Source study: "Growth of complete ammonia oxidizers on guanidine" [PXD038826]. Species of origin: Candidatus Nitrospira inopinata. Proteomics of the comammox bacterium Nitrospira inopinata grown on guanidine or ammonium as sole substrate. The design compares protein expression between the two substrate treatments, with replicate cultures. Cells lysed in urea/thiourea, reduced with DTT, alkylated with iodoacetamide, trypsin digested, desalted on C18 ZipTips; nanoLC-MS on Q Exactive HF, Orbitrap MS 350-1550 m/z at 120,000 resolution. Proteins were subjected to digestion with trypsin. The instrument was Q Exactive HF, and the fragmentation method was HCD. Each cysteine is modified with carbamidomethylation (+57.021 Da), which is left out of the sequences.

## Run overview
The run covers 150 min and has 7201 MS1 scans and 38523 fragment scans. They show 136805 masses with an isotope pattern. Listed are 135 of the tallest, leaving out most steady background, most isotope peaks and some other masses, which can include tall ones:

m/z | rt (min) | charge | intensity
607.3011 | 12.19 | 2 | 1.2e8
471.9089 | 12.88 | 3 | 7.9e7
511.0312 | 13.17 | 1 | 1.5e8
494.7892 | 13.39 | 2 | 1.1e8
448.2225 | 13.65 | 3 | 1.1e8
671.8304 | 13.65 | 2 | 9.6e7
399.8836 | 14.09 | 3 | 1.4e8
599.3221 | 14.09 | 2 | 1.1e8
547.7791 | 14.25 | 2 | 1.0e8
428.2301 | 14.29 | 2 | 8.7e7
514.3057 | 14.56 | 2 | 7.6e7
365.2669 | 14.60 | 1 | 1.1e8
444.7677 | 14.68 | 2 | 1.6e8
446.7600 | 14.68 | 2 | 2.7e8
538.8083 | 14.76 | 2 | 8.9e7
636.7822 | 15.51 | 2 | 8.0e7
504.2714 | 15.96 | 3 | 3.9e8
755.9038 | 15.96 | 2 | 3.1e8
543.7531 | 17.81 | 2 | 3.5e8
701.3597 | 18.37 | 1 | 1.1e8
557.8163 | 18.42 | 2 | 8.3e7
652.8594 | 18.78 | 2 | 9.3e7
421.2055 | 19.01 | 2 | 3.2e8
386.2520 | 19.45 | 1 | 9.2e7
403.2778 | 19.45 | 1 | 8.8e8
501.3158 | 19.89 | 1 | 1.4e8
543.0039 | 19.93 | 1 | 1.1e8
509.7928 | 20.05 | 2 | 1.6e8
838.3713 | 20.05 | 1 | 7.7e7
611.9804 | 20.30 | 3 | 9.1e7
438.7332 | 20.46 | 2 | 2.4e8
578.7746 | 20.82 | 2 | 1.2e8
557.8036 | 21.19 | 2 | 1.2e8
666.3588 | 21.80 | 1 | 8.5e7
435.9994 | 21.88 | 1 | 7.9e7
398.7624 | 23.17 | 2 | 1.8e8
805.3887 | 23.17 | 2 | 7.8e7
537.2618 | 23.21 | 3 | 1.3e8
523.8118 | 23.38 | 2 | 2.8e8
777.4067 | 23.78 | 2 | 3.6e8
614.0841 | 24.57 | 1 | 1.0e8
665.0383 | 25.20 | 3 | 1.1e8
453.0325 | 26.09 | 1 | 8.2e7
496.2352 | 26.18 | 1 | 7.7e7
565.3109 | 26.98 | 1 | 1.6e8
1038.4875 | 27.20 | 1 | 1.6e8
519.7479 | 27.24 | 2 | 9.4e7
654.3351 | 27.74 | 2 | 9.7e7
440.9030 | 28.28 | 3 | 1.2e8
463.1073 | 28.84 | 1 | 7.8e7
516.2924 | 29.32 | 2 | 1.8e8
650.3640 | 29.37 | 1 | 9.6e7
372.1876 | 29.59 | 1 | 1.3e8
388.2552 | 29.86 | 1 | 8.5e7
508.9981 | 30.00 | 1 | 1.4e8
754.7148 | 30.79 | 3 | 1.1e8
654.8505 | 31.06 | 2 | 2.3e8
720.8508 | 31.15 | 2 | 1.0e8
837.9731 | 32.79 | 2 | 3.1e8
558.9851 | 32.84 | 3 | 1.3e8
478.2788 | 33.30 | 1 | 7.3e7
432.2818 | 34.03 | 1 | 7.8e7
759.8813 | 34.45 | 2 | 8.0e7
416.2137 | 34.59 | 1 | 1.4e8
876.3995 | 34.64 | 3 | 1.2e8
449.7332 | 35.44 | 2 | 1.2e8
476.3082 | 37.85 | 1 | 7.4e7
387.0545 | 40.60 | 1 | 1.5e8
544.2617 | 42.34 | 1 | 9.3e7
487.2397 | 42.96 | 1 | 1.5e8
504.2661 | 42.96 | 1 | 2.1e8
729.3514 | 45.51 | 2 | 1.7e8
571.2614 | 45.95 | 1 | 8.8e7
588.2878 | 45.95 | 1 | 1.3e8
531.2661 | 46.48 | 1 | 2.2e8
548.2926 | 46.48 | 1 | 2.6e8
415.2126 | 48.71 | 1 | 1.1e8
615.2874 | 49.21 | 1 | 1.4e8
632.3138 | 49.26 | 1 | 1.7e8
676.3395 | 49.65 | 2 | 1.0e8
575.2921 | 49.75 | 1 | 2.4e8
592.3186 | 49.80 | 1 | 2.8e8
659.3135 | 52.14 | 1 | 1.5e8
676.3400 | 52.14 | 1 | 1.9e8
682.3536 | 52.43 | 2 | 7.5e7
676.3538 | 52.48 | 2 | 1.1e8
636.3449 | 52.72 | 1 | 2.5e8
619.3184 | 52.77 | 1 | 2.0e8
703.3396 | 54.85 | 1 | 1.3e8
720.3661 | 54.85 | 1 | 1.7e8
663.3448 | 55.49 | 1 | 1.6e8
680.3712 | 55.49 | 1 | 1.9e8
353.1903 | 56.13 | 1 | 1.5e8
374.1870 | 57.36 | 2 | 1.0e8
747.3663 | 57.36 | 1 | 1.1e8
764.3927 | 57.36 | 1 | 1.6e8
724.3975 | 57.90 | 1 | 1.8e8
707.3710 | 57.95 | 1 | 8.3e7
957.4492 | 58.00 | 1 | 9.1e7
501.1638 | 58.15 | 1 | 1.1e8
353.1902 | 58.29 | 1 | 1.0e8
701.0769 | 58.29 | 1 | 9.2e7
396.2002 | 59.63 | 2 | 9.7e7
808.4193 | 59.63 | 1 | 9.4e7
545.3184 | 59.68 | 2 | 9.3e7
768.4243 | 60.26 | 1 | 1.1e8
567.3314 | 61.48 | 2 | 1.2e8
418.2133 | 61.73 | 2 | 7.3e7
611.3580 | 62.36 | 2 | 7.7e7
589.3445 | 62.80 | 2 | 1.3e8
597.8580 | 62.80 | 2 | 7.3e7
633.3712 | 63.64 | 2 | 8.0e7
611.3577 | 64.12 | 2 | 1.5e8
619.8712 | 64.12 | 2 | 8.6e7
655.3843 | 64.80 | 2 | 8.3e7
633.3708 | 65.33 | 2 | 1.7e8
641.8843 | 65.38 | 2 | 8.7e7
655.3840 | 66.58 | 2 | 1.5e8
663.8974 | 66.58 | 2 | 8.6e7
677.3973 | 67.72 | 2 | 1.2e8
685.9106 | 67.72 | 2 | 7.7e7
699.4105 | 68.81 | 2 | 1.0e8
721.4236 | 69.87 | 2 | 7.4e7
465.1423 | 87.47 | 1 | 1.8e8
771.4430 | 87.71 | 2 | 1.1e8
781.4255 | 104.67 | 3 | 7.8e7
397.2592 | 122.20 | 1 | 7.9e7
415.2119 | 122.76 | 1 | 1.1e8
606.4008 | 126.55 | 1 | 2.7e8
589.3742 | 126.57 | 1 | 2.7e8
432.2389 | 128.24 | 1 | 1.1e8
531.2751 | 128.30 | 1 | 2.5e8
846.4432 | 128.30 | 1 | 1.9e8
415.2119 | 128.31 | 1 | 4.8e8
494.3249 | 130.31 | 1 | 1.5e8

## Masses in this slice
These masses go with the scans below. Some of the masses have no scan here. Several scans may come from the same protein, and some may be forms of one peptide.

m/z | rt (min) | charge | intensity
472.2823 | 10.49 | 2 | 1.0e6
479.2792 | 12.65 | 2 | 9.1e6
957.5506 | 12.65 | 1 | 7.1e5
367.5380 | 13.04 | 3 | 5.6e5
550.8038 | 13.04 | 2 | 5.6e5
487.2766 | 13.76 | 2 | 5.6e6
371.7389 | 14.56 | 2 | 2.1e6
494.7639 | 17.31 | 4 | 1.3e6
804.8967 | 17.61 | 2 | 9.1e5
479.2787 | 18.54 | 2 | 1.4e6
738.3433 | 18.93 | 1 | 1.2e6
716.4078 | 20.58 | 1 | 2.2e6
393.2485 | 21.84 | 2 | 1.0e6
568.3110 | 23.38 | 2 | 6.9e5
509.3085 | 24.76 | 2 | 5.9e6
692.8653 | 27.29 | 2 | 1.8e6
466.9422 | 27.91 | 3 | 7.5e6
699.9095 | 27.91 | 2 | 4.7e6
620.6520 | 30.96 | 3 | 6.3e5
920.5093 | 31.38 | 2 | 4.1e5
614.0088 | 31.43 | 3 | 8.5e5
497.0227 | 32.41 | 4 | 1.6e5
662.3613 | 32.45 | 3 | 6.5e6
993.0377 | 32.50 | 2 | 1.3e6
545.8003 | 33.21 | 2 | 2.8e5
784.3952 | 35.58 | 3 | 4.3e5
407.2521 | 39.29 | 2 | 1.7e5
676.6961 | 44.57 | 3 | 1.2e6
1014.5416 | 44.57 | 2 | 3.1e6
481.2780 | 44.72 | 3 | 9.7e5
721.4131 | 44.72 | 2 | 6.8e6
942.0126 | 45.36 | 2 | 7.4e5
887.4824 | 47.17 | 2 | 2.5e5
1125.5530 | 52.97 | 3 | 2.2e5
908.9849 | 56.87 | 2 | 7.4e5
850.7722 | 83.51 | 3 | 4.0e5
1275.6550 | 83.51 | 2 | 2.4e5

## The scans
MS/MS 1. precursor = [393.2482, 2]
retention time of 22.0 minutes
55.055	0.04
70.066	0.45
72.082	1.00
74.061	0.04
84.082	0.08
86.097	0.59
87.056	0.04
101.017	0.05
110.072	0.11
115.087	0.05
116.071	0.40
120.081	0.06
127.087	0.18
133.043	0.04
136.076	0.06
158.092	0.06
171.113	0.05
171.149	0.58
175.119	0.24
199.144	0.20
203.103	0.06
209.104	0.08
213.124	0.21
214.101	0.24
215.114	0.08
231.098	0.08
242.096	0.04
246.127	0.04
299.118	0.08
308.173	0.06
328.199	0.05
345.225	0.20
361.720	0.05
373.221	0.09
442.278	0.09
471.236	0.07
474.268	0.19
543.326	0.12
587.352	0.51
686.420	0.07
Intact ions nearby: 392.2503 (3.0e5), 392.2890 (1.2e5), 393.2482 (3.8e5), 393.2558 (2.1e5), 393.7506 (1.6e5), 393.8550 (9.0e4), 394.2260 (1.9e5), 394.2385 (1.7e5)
Identified fragments: 175.12 (y1); 345.23 (y3); 474.27 (y4); 587.35 (y5); 686.42 (y6); 199.14 (b2); 158.09 (y1-NH3); 328.20 (y3-NH3); 171.15 (a2); 171.11 (internal GI); 72.08 (imm(V)); 86.10 (imm(L/I))
Best match: VVIEGIR
Chance of being right: 95%
Competing matches: -

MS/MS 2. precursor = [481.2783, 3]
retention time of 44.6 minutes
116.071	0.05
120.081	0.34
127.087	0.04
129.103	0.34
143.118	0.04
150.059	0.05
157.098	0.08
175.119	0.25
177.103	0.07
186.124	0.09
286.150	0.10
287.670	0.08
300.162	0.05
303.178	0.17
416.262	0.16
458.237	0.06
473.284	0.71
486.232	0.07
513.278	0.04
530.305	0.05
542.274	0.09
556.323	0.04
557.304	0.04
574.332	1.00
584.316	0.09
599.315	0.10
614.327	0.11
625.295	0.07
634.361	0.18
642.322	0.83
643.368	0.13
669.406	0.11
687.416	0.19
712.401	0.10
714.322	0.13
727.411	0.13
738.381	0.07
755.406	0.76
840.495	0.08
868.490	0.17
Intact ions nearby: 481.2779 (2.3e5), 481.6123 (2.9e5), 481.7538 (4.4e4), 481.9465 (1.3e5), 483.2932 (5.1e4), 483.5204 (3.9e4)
Identified fragments: 175.12 (y1); 303.18 (y2); 416.26 (y3); 473.28 (y4); 574.33 (y5); 287.67 (y5^2); 687.42 (y6); 643.37 (y11^2); 157.10 (b1); 513.28 (b4); 642.32 (b5); 755.41 (b6); 868.49 (b7); 634.36 (b11^2); 286.15 (y2-NH3); 556.32 (y5-H2O); 557.30 (y5-NH3); 669.41 (y6-H2O); 625.30 (b5-NH3); 738.38 (b6-NH3); 129.10 (a1); 614.33 (a5); 727.41 (a6); 840.50 (a7); 486.23 (internal AREE)
Best match: (carb)-IAREELLTGLQR
Chance of being right: 90%
Competing matches: -

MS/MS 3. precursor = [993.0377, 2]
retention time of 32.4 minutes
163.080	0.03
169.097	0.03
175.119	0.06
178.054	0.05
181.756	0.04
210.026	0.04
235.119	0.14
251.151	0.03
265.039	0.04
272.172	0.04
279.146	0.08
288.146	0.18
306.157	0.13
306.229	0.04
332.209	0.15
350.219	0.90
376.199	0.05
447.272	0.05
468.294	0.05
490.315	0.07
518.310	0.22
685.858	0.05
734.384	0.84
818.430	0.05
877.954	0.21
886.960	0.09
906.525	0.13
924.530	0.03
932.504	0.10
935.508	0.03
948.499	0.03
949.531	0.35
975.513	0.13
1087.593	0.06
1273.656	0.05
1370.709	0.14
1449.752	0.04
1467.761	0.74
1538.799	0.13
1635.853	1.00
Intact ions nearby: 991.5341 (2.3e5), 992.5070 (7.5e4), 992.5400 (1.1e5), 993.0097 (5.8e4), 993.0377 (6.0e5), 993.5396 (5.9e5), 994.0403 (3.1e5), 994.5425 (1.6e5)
Identified fragments: 175.12 (y1); 272.17 (y2); 468.29 (y4); 924.53 (y9); 1087.59 (y10); 1273.66 (y12); 1370.71 (y13); 685.86 (y13^2); 1467.76 (y14); 734.38 (y14^2); 1538.80 (y15); 1635.85 (y16); 818.43 (y16^2); 886.96 (y17^2); 350.22 (b3); 447.27 (b4); 518.31 (b5); 906.53 (y9-H2O); 1449.75 (y14-H2O); 877.95 (y17-H2O^2); 332.21 (b3-H2O); 490.32 (a5); 169.10 (internal PA); 235.12 (internal HP); 251.15 (internal IH); 306.16 (internal HPA)
Best match: VIHPAPPGEYTGLANPVPR
Chance of being right: 99%
Competing matches: -

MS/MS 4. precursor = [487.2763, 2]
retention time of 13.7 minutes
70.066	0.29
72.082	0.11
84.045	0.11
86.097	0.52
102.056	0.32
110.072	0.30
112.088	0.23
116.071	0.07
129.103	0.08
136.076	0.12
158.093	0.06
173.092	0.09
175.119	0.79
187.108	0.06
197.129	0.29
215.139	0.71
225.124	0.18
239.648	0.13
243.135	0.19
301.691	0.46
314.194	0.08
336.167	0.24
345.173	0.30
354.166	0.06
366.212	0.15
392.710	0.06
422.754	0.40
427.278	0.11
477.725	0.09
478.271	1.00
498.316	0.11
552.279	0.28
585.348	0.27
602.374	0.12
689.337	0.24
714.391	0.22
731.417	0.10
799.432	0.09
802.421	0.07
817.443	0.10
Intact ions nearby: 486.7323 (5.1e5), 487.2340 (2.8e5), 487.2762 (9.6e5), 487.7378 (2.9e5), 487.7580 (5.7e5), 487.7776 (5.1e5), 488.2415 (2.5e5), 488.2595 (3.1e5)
Identified fragments: 175.12 (y1); 602.37 (y5); 301.69 (y5^2); 731.42 (y6); 366.21 (y6^2); 422.75 (y7^2); 243.14 (b2); 799.43 (b7); 158.09 (y1-NH3); 314.19 (y2-NH3); 427.28 (y3-NH3); 498.32 (y4-NH3); 585.35 (y5-NH3); 714.39 (y6-NH3); 225.12 (b2-H2O); 354.17 (b3-H2O); 102.06 (a1); 215.14 (a2); 478.27 (parent-H2O^2); 84.05 (imm(E-H2O)); 86.10 (imm(L/I)); 112.09 (imm(R-NH3))
Best match: ELESALRR
Chance of being right: 99%
Competing matches: -

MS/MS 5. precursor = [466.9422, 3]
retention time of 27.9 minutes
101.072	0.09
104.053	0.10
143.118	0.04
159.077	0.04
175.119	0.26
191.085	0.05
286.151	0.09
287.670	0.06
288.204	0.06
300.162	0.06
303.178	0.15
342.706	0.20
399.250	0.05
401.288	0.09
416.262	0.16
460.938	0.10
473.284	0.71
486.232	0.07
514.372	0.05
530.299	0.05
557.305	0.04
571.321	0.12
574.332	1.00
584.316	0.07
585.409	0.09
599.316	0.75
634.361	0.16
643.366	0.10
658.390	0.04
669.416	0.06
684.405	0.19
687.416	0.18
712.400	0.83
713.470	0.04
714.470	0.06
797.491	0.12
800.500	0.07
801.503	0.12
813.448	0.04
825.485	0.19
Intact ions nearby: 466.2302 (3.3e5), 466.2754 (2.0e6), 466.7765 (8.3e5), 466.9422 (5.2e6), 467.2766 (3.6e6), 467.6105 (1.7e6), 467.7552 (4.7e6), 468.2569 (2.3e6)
Relative to scan 2, this peptide measures about 43.01 Da lighter. Shared peaks include that scan's y1, y2, y3, y4, y5, y5^2, y6 and y11^2. Moved by the same mass: that scan's b5 to 599.32, b6 to 712.40, b7 to 825.49.
Identified fragments: 175.12 (y1); 303.18 (y2); 416.26 (y3); 473.28 (y4); 574.33 (y5); 287.67 (y5^2); 687.42 (y6); 800.50 (y7); 643.37 (y11^2); 599.32 (b5); 300.16 (b5^2); 712.40 (b6); 825.49 (b7); 286.15 (y2-NH3); 557.31 (y5-NH3); 634.36 (y11-H2O^2); 571.32 (a5); 684.41 (a6); 797.49 (a7); 460.94 (parent-H2O^3); 159.08 (internal TG); 486.23 (internal AREE); 101.07 (imm(Q))
Best match: IAREELLTGLQR
Chance of being right: 99%
Competing matches: -

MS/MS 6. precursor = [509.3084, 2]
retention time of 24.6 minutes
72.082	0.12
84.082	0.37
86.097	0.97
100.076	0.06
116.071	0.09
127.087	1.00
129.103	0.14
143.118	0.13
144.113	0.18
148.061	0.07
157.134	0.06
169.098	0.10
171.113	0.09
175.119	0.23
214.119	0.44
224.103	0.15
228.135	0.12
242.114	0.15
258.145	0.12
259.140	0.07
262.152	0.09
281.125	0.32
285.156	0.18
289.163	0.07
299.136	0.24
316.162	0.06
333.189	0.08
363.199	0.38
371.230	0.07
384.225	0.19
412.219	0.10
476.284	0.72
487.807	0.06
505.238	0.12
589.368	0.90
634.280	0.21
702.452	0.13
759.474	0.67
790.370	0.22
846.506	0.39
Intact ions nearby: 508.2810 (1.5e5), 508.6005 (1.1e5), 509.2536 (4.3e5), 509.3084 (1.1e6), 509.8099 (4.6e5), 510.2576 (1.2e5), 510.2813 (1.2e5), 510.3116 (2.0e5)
Identified fragments: 175.12 (y1); 262.15 (y2); 363.20 (y3); 476.28 (y4); 589.37 (y5); 702.45 (y6); 759.47 (y7); 846.51 (y8); 259.14 (b2); 316.16 (b3); 242.11 (b2-NH3); 299.14 (b3-NH3); 412.22 (b4-NH3); 144.11 (a1); 143.12 (internal GL-CO); 171.11 (internal GL); 258.15 (internal SGL); 371.23 (internal SGLL); 84.08 (imm(K-NH3)); 86.10 (imm(L/I))
Best match: (carb)-KSGLLLTSR
Chance of being right: 65%
Competing matches: K(carb)SGLLLTSR (25%)
Positional isomers that this scan does not fully resolve.

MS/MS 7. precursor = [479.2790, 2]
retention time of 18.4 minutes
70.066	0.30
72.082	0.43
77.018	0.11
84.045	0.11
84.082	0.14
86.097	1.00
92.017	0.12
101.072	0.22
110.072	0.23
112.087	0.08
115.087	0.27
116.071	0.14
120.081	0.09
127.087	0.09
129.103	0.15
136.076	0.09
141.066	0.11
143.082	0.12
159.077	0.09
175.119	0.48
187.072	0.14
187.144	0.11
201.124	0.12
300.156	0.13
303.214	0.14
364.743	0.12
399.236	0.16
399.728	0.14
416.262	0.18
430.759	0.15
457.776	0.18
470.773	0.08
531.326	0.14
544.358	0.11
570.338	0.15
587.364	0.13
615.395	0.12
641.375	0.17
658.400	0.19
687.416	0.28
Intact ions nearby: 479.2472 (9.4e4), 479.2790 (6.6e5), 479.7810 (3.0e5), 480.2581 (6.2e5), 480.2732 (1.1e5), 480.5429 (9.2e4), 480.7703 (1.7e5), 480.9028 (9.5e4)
Identified fragments: 175.12 (y1); 303.21 (y2); 531.33 (y4); 687.42 (y6); 143.08 (b1); 399.24 (y7-H2O^2); 399.73 (y7-NH3^2); 115.09 (a1); 72.08 (imm(V)); 84.05 (imm(E-H2O)); 84.08 (imm(K-NH3)); 101.07 (imm(Q)); 112.09 (imm(R-NH3))
Best match: (carb)-VQGVVEKR
Chance of being right: 90%
Competing matches: -

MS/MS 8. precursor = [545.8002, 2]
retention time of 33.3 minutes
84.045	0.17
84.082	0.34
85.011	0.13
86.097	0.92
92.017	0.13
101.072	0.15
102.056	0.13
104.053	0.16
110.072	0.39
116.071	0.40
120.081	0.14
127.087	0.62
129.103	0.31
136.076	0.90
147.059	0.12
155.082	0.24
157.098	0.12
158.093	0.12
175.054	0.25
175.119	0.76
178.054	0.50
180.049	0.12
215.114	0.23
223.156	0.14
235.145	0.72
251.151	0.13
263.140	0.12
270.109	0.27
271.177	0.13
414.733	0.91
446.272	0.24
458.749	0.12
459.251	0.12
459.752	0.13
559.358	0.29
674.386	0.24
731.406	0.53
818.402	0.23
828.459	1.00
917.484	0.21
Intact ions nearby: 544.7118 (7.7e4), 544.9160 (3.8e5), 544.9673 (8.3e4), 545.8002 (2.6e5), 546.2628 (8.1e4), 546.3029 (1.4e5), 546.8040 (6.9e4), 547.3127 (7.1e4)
Identified fragments: 175.12 (y1); 446.27 (y4); 559.36 (y5); 674.39 (y6); 731.41 (y7); 828.46 (y8); 414.73 (y8^2); 263.14 (b2); 158.09 (y1-NH3); 271.18 (y2-NH3); 235.15 (a2); 127.09 (internal PG-CO); 155.08 (internal PG); 270.11 (internal PGD); 86.10 (imm(L/I)); 136.08 (imm(Y))
Best match: VYPGDLASIR
Chance of being right: 99%
Competing matches: -

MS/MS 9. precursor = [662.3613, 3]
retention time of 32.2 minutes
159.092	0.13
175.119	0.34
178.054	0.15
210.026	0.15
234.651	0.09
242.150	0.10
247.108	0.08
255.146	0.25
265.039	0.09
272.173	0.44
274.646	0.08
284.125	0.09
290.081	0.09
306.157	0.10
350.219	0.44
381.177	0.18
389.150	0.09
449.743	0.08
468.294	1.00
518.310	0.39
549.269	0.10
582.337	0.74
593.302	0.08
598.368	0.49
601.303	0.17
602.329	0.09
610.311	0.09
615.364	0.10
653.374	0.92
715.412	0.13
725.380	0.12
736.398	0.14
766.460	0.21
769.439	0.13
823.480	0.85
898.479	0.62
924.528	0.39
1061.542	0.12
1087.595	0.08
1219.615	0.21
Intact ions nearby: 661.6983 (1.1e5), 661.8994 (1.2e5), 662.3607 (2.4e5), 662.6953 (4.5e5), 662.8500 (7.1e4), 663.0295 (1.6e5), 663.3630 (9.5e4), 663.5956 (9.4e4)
Same neutral mass as scan 3, in a different charge state and at about the same time. Shared peaks include scan 3's b3, b5, y1, y2, y4, y9 and y10.
Identified fragments: 175.12 (y1); 272.17 (y2); 468.29 (y4); 234.65 (y4^2); 582.34 (y5); 653.37 (y6); 766.46 (y7); 823.48 (y8); 924.53 (y9); 1087.60 (y10); 350.22 (b3); 518.31 (b5); 615.36 (b6); 769.44 (b8); 898.48 (b9); 449.74 (b9^2); 1061.54 (b10); 1219.62 (b12); 610.31 (b12^2); 255.15 (y2-NH3); 725.38 (y14-H2O^2); 601.30 (b12-H2O^2); 242.15 (internal GLA); 284.13 (internal PGE); 306.16 (internal HPA); 381.18 (internal PPGE); 549.27 (internal PAPPGE)
Best match: VIHPAPPGEYTGLANPVPR
Chance of being right: 99%
Competing matches: -

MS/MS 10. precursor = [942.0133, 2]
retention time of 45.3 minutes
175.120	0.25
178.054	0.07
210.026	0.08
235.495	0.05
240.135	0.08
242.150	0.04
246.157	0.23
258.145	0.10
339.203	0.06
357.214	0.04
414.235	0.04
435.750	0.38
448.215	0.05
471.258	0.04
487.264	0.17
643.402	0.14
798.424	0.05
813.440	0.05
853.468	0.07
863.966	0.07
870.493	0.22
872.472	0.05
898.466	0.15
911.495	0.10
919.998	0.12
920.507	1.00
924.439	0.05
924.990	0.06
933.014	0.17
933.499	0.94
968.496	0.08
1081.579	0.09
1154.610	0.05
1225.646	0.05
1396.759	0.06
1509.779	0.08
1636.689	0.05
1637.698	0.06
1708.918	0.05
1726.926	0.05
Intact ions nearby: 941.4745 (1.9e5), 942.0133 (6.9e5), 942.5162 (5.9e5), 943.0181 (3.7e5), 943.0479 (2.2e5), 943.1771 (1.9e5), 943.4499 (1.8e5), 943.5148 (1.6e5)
Identified fragments: 175.12 (y1); 487.26 (y4); 870.49 (y7); 813.44 (y15^2); 1726.93 (y16); 863.97 (y16^2); 258.15 (b2); 357.21 (b3); 414.24 (b4); 471.26 (b5); 1396.76 (b13); 853.47 (y7-NH3); 968.50 (y8-NH3); 1081.58 (y9-NH3); 1509.78 (y14-NH3); 240.14 (b2-H2O); 339.20 (b3-H2O); 933.01 (parent-H2O^2); 933.50 (parent-NH3^2)
Best match: (carb)-LTVGGSQVLDLNRPTNR
Chance of being right: 90%
Competing matches: -

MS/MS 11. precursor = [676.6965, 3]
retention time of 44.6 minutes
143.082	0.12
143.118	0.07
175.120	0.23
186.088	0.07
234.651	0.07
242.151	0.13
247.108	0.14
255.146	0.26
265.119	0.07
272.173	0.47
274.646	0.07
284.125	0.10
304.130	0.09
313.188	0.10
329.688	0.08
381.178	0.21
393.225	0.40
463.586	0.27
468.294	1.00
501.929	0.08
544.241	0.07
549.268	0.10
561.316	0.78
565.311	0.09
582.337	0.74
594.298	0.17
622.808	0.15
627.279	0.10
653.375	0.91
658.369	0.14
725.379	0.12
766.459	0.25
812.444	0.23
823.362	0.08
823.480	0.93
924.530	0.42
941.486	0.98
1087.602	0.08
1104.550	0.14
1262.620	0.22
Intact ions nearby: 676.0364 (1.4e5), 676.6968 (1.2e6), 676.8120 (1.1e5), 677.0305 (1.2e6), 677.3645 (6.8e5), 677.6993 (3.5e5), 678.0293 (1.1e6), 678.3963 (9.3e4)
Against scan 9, the neutral mass is about 43.01 Da heavier. Recurring here: that scan's y4, y4^2, y5, y6, y7, y8, y9 and y10. Moved by the same mass: scan 9's b3 to 393.23, b5 to 561.32, b6 to 658.37, b8 to 812.44, b9 to 941.49.
Identified fragments: 175.12 (y1); 272.17 (y2); 468.29 (y4); 234.65 (y4^2); 582.34 (y5); 653.38 (y6); 766.46 (y7); 823.48 (y8); 924.53 (y9); 1087.60 (y10); 143.08 (b1); 393.23 (b3); 561.32 (b5); 658.37 (b6); 329.69 (b6^2); 812.44 (b8); 941.49 (b9); 1104.55 (b10); 1262.62 (b12); 255.15 (y2-NH3); 565.31 (y5-NH3); 725.38 (y14-H2O^2); 594.30 (b11-H2O^2); 622.81 (b12-H2O^2); 186.09 (internal AN); 242.15 (internal GLA); 247.11 (internal YT-H2O); 265.12 (internal YT); 284.13 (internal PGE); 381.18 (internal PPGE); 544.24 (internal PPGEY); 549.27 (internal PAPPGE)
Best match: (carb)-VIHPAPPGEYTGLANPVPR
Chance of being right: 90%
Competing matches: -

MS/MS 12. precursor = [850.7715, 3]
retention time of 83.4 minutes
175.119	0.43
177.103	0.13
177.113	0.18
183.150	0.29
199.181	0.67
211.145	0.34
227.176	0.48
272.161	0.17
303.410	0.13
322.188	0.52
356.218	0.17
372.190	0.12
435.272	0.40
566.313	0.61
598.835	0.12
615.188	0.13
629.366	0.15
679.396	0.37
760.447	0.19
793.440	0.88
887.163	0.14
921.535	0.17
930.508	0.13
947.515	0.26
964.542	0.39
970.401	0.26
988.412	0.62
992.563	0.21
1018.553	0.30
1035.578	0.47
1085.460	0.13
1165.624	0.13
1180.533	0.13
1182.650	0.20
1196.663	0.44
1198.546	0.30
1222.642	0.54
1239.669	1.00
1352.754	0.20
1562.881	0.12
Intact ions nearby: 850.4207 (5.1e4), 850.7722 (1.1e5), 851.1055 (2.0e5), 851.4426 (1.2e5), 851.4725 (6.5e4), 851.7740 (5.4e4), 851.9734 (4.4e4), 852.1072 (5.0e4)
Identified fragments: 175.12 (y1); 322.19 (y2); 435.27 (y3); 566.31 (y4); 679.40 (y5); 793.44 (y6); 964.54 (y7); 1035.58 (y8); 1182.65 (y9); 1239.67 (y10); 1352.75 (y11); 1562.88 (y13); 227.18 (b2); 356.22 (b3); 988.41 (b9); 1085.46 (b10); 1198.55 (b11); 1018.55 (y8-NH3); 1165.62 (y9-NH3); 1222.64 (y10-NH3); 970.40 (b9-H2O); 1180.53 (b11-H2O); 199.18 (a2); 183.15 (internal PL-CO); 211.15 (internal PL)
Best match: LLEEGDDSEPLIGFAK(carb)NLMIFR
Chance of being right: 90%
Competing matches: -

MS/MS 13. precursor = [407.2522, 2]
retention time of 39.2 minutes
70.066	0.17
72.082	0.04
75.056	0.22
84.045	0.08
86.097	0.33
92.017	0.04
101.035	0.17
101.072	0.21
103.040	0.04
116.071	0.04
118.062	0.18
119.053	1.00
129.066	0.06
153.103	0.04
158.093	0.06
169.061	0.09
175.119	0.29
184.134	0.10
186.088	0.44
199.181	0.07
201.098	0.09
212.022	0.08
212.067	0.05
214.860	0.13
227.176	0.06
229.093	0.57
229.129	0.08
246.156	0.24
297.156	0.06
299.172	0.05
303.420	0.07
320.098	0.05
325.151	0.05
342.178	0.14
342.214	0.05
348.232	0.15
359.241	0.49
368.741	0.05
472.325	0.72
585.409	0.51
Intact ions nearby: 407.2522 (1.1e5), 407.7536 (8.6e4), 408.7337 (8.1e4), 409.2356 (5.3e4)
Identified fragments: 175.12 (y1); 246.16 (y2); 359.24 (y3); 472.33 (y4); 585.41 (y5); 101.04 (b1); 229.09 (b2); 342.18 (b3); 158.09 (y1-NH3); 229.13 (y2-NH3); 342.21 (y3-NH3); 212.07 (b2-NH3); 325.15 (b3-NH3); 201.10 (a2); 199.18 (internal LL-CO); 227.18 (internal LL); 84.05 (imm(Q-NH3)); 86.10 (imm(L/I)); 101.07 (imm(Q))
Best match: (carb)-GQLLLAR
Chance of being right: 85%
Competing matches: other (15%)

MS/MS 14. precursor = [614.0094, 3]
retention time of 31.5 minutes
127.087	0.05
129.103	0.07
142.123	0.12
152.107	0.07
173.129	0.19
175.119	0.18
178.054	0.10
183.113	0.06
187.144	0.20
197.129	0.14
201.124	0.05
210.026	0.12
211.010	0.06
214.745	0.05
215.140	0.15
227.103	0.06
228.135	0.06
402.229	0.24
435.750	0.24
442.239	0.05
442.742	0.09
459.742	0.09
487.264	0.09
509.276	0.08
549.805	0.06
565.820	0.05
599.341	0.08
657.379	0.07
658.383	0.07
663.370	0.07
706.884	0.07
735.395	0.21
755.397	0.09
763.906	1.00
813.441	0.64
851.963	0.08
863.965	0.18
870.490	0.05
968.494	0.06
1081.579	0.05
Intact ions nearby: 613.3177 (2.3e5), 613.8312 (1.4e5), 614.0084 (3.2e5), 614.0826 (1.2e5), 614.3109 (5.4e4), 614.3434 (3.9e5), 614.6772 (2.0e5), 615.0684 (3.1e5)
Relative to scan 10, the neutral mass is about 43.01 Da lighter. Recurring here: that scan's y1, y4, y7, y15^2 and y16^2. Moved by the same mass: scan 10's b2 to 215.14.
Identified fragments: 175.12 (y1); 487.26 (y4); 870.49 (y7); 435.75 (y7^2); 549.81 (y9^2); 599.34 (y10^2); 663.37 (y11^2); 706.88 (y12^2); 735.40 (y13^2); 763.91 (y14^2); 813.44 (y15^2); 863.97 (y16^2); 215.14 (b2); 968.49 (y8-NH3); 1081.58 (y9-NH3); 755.40 (y14-NH3^2); 197.13 (b2-H2O); 187.14 (a2); 173.13 (internal TV-CO); 183.11 (internal TV-H2O); 201.12 (internal TV); 228.14 (internal QV)
Best match: LTVGGSQVLDLNRPTNR
Chance of being right: 99%
Competing matches: -

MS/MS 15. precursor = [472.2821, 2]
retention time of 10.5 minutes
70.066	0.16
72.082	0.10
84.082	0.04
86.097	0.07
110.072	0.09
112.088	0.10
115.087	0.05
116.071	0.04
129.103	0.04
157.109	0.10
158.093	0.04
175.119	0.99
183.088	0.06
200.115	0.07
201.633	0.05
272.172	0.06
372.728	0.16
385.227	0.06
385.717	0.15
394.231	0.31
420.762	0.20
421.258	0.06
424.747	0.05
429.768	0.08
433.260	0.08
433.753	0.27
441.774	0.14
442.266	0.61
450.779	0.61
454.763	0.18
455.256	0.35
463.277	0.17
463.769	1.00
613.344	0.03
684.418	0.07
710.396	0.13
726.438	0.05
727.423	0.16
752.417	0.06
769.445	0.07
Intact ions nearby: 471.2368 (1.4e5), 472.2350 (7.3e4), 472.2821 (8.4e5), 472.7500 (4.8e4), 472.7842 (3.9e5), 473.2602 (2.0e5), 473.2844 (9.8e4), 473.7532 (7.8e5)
Identified fragments: 175.12 (y1); 372.73 (y6^2); 200.12 (b1); 613.34 (b5); 769.45 (b6); 385.23 (b6^2); 157.11 (y1-H2O); 158.09 (y1-NH3); 726.44 (y6-H2O); 727.42 (y6-NH3); 752.42 (b6-NH3); 463.28 (parent-H2O^2); 463.77 (parent-NH3^2); 72.08 (imm(V)); 86.10 (imm(L/I)); 112.09 (imm(R-NH3))
Best match: (carb)-RISVNRR
Chance of being right: 85%
Competing matches: other (15%)

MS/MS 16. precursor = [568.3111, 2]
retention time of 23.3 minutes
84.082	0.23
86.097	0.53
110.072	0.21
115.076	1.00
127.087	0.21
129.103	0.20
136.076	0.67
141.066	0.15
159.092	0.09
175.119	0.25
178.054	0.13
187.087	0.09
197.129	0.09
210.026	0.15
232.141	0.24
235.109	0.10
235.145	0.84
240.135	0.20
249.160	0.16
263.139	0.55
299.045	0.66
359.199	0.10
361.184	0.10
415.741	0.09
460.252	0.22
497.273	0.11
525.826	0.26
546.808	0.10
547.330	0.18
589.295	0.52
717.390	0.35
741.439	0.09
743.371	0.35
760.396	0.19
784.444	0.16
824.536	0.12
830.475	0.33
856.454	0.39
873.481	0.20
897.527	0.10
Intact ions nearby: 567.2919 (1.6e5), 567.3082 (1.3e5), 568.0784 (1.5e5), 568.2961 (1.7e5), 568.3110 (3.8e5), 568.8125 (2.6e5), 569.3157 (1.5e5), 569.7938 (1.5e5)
Identified fragments: no assignments
Best match: unidentified

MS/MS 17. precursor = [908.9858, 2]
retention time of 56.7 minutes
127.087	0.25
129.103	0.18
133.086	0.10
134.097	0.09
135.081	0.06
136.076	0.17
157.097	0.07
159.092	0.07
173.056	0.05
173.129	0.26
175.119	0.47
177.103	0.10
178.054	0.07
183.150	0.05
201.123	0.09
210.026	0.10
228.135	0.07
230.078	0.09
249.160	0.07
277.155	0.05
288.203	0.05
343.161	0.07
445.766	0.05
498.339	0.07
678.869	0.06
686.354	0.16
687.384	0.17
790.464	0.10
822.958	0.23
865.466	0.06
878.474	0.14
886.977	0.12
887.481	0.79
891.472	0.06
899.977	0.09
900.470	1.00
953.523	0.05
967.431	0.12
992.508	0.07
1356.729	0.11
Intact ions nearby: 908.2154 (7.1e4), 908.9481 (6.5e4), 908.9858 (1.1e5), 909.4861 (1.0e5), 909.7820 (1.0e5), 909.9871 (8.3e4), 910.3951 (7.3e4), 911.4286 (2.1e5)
Identified fragments: 175.12 (y1); 288.20 (y2); 687.38 (y12^2); 822.96 (y15^2); 173.06 (b1); 230.08 (b2); 343.16 (b3); 1356.73 (y12-NH3); 678.87 (y12-NH3^2); 899.98 (parent-H2O^2); 900.47 (parent-NH3^2)
Best match: (carb)-EGLTPLSGEGFRELIR
Chance of being right: 40%
Competing matches: other (60%)

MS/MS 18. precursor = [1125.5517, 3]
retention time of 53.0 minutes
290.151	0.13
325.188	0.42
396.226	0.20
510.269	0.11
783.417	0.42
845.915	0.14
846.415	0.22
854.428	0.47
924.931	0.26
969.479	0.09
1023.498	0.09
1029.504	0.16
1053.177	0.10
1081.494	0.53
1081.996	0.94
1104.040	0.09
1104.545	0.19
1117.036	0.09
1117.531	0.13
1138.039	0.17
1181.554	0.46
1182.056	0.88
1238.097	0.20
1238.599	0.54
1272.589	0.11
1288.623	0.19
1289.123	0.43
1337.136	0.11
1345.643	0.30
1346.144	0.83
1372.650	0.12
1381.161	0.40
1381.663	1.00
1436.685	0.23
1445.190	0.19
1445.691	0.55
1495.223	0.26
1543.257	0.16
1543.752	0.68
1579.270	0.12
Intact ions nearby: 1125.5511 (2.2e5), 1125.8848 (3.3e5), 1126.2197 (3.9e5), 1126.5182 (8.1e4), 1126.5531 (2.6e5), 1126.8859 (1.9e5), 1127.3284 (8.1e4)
Identified fragments: 783.42 (y6); 969.48 (y8); 1272.59 (y11); 924.93 (y15^2); 1081.49 (y18^2); 1138.04 (y19^2); 1181.55 (y20^2); 1238.10 (y21^2); 1288.62 (y22^2); 1345.64 (y23^2); 1381.16 (y24^2); 1445.19 (y25^2); 1543.26 (y27^2); 290.15 (b3); 1337.14 (y23-NH3^2); 1372.65 (y24-NH3^2); 1436.69 (y25-NH3^2); 325.19 (internal PVQ); 396.23 (internal APVQ); 510.27 (internal PVQAN); 1082.00 (y18^2 M+1); 1182.06 (y20^2 M+1); 1238.60 (y21^2 M+1); 1289.12 (y22^2 M+1); 1346.14 (y23^2 M+1); 1381.66 (y24^2 M+1); 1445.69 (y25^2 M+1)
Best match: FAAPVQANTLSLPTDRYQESSEADQFLYGR
Chance of being right: 90%
Competing matches: -

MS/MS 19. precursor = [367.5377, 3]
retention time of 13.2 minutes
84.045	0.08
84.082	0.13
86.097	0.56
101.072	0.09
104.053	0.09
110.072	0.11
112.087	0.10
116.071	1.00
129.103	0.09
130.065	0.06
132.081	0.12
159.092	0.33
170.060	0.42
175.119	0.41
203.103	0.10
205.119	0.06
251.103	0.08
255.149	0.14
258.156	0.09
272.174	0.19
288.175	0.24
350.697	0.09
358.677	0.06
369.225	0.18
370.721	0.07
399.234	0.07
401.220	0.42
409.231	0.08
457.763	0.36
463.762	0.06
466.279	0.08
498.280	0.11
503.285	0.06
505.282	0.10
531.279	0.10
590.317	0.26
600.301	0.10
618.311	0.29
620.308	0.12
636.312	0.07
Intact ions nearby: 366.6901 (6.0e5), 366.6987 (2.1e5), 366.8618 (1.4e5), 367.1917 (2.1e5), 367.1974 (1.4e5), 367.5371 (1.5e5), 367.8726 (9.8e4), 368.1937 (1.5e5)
Identified fragments: 175.12 (y1); 258.16 (y4^2); 350.70 (y6^2); 457.76 (y8^2); 401.22 (b3); 498.28 (y4-NH3); 272.17 (a2); 84.05 (imm(Q-NH3)); 86.10 (imm(L/I)); 101.07 (imm(Q)); 112.09 (imm(R-NH3)); 159.09 (imm(W))
Best match: WITGQPSRR
Chance of being right: 95%
Competing matches: -

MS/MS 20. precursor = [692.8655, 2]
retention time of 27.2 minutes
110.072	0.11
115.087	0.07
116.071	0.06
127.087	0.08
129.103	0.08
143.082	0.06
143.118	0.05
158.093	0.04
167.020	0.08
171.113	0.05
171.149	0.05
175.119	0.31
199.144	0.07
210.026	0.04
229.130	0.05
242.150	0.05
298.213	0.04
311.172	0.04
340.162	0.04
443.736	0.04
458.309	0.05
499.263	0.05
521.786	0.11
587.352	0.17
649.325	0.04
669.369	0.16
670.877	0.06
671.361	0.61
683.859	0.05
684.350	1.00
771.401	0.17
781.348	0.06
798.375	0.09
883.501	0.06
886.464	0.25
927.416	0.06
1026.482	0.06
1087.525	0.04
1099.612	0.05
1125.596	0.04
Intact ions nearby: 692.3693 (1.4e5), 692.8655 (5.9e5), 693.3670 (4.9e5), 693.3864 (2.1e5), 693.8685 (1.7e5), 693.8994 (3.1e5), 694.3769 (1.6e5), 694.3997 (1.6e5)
Identified fragments: no assignments
Best match: unassigned

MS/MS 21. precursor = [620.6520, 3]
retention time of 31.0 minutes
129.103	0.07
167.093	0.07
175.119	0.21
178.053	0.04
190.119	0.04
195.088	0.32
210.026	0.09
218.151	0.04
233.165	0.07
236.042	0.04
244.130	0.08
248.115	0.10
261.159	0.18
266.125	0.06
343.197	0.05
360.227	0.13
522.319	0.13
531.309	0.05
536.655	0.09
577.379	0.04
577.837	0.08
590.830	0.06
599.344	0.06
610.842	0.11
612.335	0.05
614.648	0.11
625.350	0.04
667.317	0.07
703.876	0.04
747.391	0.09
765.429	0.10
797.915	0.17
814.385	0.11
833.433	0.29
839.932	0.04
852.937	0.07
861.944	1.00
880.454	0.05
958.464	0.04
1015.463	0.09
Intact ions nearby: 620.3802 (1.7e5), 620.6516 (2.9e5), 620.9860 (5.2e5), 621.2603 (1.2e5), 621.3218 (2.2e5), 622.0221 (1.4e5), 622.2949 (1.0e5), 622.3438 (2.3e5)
Identified fragments: 175.12 (y1); 765.43 (y6); 880.45 (y7); 610.84 (y10^2); 703.88 (y12^2); 747.39 (y13^2); 797.92 (y14^2); 833.43 (y15^2); 861.94 (y16^2); 195.09 (b2); 266.13 (b3); 852.94 (y16-H2O^2); 248.12 (b3-H2O); 167.09 (a2); 614.65 (parent-H2O^3); 233.17 (internal FL-CO); 261.16 (internal FL)
Best match: HGATSGEALRDFLTTQR
Chance of being right: 99%
Competing matches: -

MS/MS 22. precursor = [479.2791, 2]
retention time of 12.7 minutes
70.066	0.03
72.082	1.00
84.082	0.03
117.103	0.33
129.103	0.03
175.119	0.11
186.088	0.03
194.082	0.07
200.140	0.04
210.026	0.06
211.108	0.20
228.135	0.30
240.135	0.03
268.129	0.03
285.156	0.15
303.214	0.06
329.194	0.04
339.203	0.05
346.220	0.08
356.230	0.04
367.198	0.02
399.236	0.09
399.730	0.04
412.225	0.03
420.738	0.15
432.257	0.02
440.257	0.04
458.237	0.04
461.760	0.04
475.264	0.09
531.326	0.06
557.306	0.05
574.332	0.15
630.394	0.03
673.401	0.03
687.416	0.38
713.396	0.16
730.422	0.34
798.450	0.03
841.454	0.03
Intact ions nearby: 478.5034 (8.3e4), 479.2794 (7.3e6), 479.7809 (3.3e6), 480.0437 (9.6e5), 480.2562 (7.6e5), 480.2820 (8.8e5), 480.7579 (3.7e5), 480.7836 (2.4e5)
Identified fragments: 175.12 (y1); 346.22 (y2); 475.26 (y3); 574.33 (y4); 673.40 (y5); 730.42 (y6); 228.14 (b2); 285.16 (b3); 329.19 (y2-NH3); 458.24 (y3-NH3); 557.31 (y4-NH3); 713.40 (y6-NH3); 841.45 (y7-NH3); 420.74 (y7-H2O^2); 211.11 (b2-NH3); 268.13 (b3-NH3); 367.20 (b4-NH3); 200.14 (a2); 186.09 (internal QG); 72.08 (imm(V))
Best match: VQGVVEK(carb)R
Chance of being right: 90%
Competing matches: -

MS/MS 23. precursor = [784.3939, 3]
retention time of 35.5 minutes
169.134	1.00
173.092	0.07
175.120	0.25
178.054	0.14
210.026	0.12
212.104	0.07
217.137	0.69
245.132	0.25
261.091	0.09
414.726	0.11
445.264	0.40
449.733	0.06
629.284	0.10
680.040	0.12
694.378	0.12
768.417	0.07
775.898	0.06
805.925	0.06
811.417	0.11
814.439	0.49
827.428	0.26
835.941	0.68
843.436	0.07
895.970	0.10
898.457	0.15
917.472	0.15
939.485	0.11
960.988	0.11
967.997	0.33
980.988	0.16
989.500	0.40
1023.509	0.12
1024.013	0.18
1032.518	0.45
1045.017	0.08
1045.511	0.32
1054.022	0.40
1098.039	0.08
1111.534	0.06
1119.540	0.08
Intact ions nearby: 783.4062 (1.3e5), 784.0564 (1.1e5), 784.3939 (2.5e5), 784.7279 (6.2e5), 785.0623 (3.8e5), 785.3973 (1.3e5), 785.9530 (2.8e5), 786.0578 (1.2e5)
Identified fragments: 175.12 (y1); 445.26 (y4); 414.73 (y7^2); 835.94 (y14^2); 917.47 (y15^2); 960.99 (y16^2); 989.50 (y17^2); 1054.02 (y18^2); 1119.54 (y19^2); 245.13 (b2); 811.42 (y7-NH3); 827.43 (y14-NH3^2); 980.99 (y17-NH3^2); 1045.02 (y18-H2O^2); 1045.51 (y18-NH3^2); 217.14 (a2); 212.10 (internal PN); 261.09 (internal ME)
Best match: LMEGSYPNYQQVIPK(carb)DGGRR
Chance of being right: 35%
Competing matches: other (65%)

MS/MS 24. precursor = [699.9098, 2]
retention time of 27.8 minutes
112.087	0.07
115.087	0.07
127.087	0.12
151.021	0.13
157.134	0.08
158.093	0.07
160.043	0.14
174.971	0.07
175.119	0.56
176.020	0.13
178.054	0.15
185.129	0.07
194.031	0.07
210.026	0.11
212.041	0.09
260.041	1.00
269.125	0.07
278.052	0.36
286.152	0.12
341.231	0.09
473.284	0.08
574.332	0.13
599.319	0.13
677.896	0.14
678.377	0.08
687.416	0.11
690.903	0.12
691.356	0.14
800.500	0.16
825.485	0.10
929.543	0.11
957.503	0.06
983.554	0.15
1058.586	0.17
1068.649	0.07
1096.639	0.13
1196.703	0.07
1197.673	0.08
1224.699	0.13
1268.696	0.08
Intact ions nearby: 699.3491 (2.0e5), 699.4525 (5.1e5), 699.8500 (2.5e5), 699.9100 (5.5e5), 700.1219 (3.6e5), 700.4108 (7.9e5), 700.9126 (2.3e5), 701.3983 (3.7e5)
The same neutral mass as scan 5, at another charge and at about the same time. Shared peaks include scan 5's b5, b7, y1, y4, y5, y6 and y7.
Identified fragments: 175.12 (y1); 473.28 (y4); 574.33 (y5); 687.42 (y6); 800.50 (y7); 929.54 (y8); 1058.59 (y9); 185.13 (b2); 341.23 (b3); 599.32 (b5); 825.49 (b7); 983.55 (b9); 1096.64 (b10); 1224.70 (b11); 158.09 (y1-NH3); 286.15 (y2-NH3); 1268.70 (y11-NH3); 157.13 (a2); 1068.65 (a10); 1196.70 (a11); 690.90 (parent-H2O^2); 112.09 (imm(R-NH3))
Best match: IAREELLTGLQR
Chance of being right: 99%
Competing matches: -

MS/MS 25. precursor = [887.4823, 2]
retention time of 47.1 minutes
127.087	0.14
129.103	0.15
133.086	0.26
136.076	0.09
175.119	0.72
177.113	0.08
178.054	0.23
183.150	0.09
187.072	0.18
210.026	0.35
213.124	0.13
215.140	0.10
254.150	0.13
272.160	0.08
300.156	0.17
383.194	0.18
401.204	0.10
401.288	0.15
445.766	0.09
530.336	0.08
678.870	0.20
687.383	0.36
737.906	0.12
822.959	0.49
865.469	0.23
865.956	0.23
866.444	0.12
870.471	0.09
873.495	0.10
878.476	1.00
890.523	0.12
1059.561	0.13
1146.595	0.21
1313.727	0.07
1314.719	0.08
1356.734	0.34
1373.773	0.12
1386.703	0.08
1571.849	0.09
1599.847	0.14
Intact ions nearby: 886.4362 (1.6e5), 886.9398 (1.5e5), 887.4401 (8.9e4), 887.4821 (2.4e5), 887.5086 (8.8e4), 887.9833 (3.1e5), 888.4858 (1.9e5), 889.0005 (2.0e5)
Identified fragments: 175.12 (y1); 401.29 (y3); 530.34 (y4); 890.52 (y7); 687.38 (y12^2); 737.91 (y13^2); 822.96 (y15^2); 187.07 (b2); 300.16 (b3); 401.20 (b4); 1599.85 (b15); 873.50 (y7-NH3); 1059.56 (y9-NH3); 1146.60 (y10-NH3); 1356.73 (y12-NH3); 678.87 (y12-NH3^2); 383.19 (b4-H2O); 272.16 (a3); 1571.85 (a15); 878.48 (parent-H2O^2); 215.14 (internal LT)
Best match: EGLTPLSGEGFRELIR
Chance of being right: 99%
Competing matches: -

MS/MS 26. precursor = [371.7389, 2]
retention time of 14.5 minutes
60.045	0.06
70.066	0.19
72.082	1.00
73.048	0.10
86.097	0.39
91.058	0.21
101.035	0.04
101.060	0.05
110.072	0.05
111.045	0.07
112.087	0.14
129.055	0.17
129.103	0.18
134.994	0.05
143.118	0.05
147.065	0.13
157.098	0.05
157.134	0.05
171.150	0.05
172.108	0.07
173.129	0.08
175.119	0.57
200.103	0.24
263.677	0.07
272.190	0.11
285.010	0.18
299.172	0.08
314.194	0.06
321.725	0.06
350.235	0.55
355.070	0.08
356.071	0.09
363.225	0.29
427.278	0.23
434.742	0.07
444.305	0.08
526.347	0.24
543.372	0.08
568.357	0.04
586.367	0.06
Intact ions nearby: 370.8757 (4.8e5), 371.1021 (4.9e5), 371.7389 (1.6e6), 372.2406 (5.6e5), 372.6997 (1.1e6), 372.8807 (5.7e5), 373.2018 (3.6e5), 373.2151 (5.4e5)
Identified fragments: 175.12 (y1); 444.31 (y3); 157.10 (b2); 299.17 (b4); 568.36 (b6); 314.19 (y2-NH3); 427.28 (y3-NH3); 129.10 (a2); 363.23 (parent-NH3^2); 72.08 (imm(V)); 86.10 (imm(L/I)); 112.09 (imm(R-NH3))
Best match: GVAALRR
Chance of being right: 65%
Competing matches: other (35%)

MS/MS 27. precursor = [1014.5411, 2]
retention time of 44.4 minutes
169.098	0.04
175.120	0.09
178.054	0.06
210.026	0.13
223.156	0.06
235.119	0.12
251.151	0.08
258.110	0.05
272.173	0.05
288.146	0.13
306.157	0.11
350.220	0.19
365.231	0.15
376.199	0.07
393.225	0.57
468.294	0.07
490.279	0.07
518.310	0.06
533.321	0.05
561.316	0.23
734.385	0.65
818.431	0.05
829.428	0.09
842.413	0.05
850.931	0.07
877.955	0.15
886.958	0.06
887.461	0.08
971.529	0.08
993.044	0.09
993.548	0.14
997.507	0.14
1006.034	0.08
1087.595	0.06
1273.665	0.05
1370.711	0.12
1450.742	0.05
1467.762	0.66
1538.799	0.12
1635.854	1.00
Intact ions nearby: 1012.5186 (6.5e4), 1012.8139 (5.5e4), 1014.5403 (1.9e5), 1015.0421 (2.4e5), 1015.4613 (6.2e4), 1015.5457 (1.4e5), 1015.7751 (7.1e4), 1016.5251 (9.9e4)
Same neutral mass as scan 11, at another charge and at about the same time. The peaks in common include scan 11's b3, b5, y1, y2, y4 and y10.
Identified fragments: 175.12 (y1); 272.17 (y2); 468.29 (y4); 1087.60 (y10); 1273.67 (y12); 1370.71 (y13); 1467.76 (y14); 734.39 (y14^2); 1538.80 (y15); 1635.85 (y16); 818.43 (y16^2); 886.96 (y17^2); 393.23 (b3); 490.28 (b4); 561.32 (b5); 829.43 (b16^2); 1450.74 (y14-NH3); 877.96 (y17-H2O^2); 365.23 (a3); 533.32 (a5); 1006.03 (parent-NH3^2); 169.10 (internal PA); 223.16 (internal IH-CO); 235.12 (internal HP); 251.15 (internal IH); 306.16 (internal HPA); 887.46 (y17^2 M+1)
Best match: (carb)-VIHPAPPGEYTGLANPVPR
Chance of being right: 85%
Competing matches: other (15%)

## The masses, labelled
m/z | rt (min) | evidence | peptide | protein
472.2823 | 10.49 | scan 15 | (carb)-RISVNRR | dnaN
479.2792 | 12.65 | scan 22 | VQGVVEK(carb)R | dnaN
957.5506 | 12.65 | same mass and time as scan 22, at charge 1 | VQGVVEK(carb)R | dnaN
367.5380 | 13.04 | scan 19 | WITGQPSRR | ribD
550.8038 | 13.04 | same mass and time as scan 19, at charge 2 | WITGQPSRR | ribD
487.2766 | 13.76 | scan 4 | ELESALRR | dnaN
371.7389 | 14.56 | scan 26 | GVAALRR (uncertain) | ribD, if the peptide is right
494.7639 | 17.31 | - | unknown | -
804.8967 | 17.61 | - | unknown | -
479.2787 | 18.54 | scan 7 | (carb)-VQGVVEKR | dnaN
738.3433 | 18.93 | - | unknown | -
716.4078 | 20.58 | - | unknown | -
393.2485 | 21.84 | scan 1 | VVIEGIR | Putative Extracellular ligand-binding receptor (A0A0S4KYZ5)
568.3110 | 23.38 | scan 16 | unknown | -
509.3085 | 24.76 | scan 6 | (carb)-KSGLLLTSR (site uncertain) | dnaN
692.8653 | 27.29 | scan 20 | unknown | -
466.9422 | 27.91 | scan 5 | IAREELLTGLQR | dnaN
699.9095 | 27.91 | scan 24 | IAREELLTGLQR | dnaN
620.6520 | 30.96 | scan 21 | HGATSGEALRDFLTTQR | Putative Extracellular ligand-binding receptor (A0A0S4KYZ5)
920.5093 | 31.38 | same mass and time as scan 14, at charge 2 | LTVGGSQVLDLNRPTNR | Putative Pilus assembly protein CpaC (A0A0S4KN73)
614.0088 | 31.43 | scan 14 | LTVGGSQVLDLNRPTNR | Putative Pilus assembly protein CpaC (A0A0S4KN73)
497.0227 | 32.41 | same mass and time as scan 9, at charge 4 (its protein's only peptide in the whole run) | VIHPAPPGEYTGLANPVPR | Cytochrome c domain-containing protein (A0A0S4KVY1) (rests on one peptide)
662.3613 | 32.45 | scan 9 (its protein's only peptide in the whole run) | VIHPAPPGEYTGLANPVPR | Cytochrome c domain-containing protein (A0A0S4KVY1) (rests on one peptide)
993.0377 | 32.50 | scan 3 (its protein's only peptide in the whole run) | VIHPAPPGEYTGLANPVPR | Cytochrome c domain-containing protein (A0A0S4KVY1) (rests on one peptide)
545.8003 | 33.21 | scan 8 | VYPGDLASIR | Putative Extracellular ligand-binding receptor (A0A0S4KYZ5)
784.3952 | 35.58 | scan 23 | LMEGSYPNYQQVIPK(carb)DGGRR (only a guess) | dnaN, if the peptide is right
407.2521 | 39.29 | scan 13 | (carb)-GQLLLAR | Putative Extracellular ligand-binding receptor (A0A0S4KYZ5)
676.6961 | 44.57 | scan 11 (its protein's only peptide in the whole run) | (carb)-VIHPAPPGEYTGLANPVPR | Cytochrome c domain-containing protein (A0A0S4KVY1) (rests on one peptide)
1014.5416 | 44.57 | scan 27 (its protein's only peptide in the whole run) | (carb)-VIHPAPPGEYTGLANPVPR | Cytochrome c domain-containing protein (A0A0S4KVY1) (rests on one peptide)
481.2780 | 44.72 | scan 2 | (carb)-IAREELLTGLQR | dnaN
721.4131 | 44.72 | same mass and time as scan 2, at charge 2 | (carb)-IAREELLTGLQR | dnaN
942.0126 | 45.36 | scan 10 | (carb)-LTVGGSQVLDLNRPTNR | Putative Pilus assembly protein CpaC (A0A0S4KN73)
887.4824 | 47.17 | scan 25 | EGLTPLSGEGFRELIR | dnaN
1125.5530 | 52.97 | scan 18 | FAAPVQANTLSLPTDRYQESSEADQFLYGR | Putative Pilus assembly protein CpaC (A0A0S4KN73)
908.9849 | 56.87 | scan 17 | (carb)-EGLTPLSGEGFRELIR (only a guess) | dnaN, if the peptide is right
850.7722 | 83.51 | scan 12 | LLEEGDDSEPLIGFAK(carb)NLMIFR | dnaN
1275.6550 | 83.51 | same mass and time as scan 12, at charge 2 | LLEEGDDSEPLIGFAK(carb)NLMIFR | dnaN

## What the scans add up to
- Scans 1, 8, 13 and 21: 4 peptides of Putative Extracellular ligand-binding receptor (NITINOP_1942, A0A0S4KYZ5, Candidatus Nitrospira). These scans cover residues 124-130, 224-233 and 597-620 of its 655 residues.
- Scans 2, 4, 5, 6, 7, 12, 15, 22, 24 and 25: 7 peptides of Beta sliding clamp (dnaN, A0A0S4KQC7, Candidatus Nitrospira). These scans cover residues 7-26, 126-141, 216-246 and 266-280 of its 377 residues. Scans 17 and 23 may belong here too.
- Scans 10, 14 and 18: 2 peptides of Putative Pilus assembly protein CpaC (NITINOP_0824, A0A0S4KN73, Candidatus Nitrospira). These scans cover residues 63-79 and 444-473 of its 504 residues.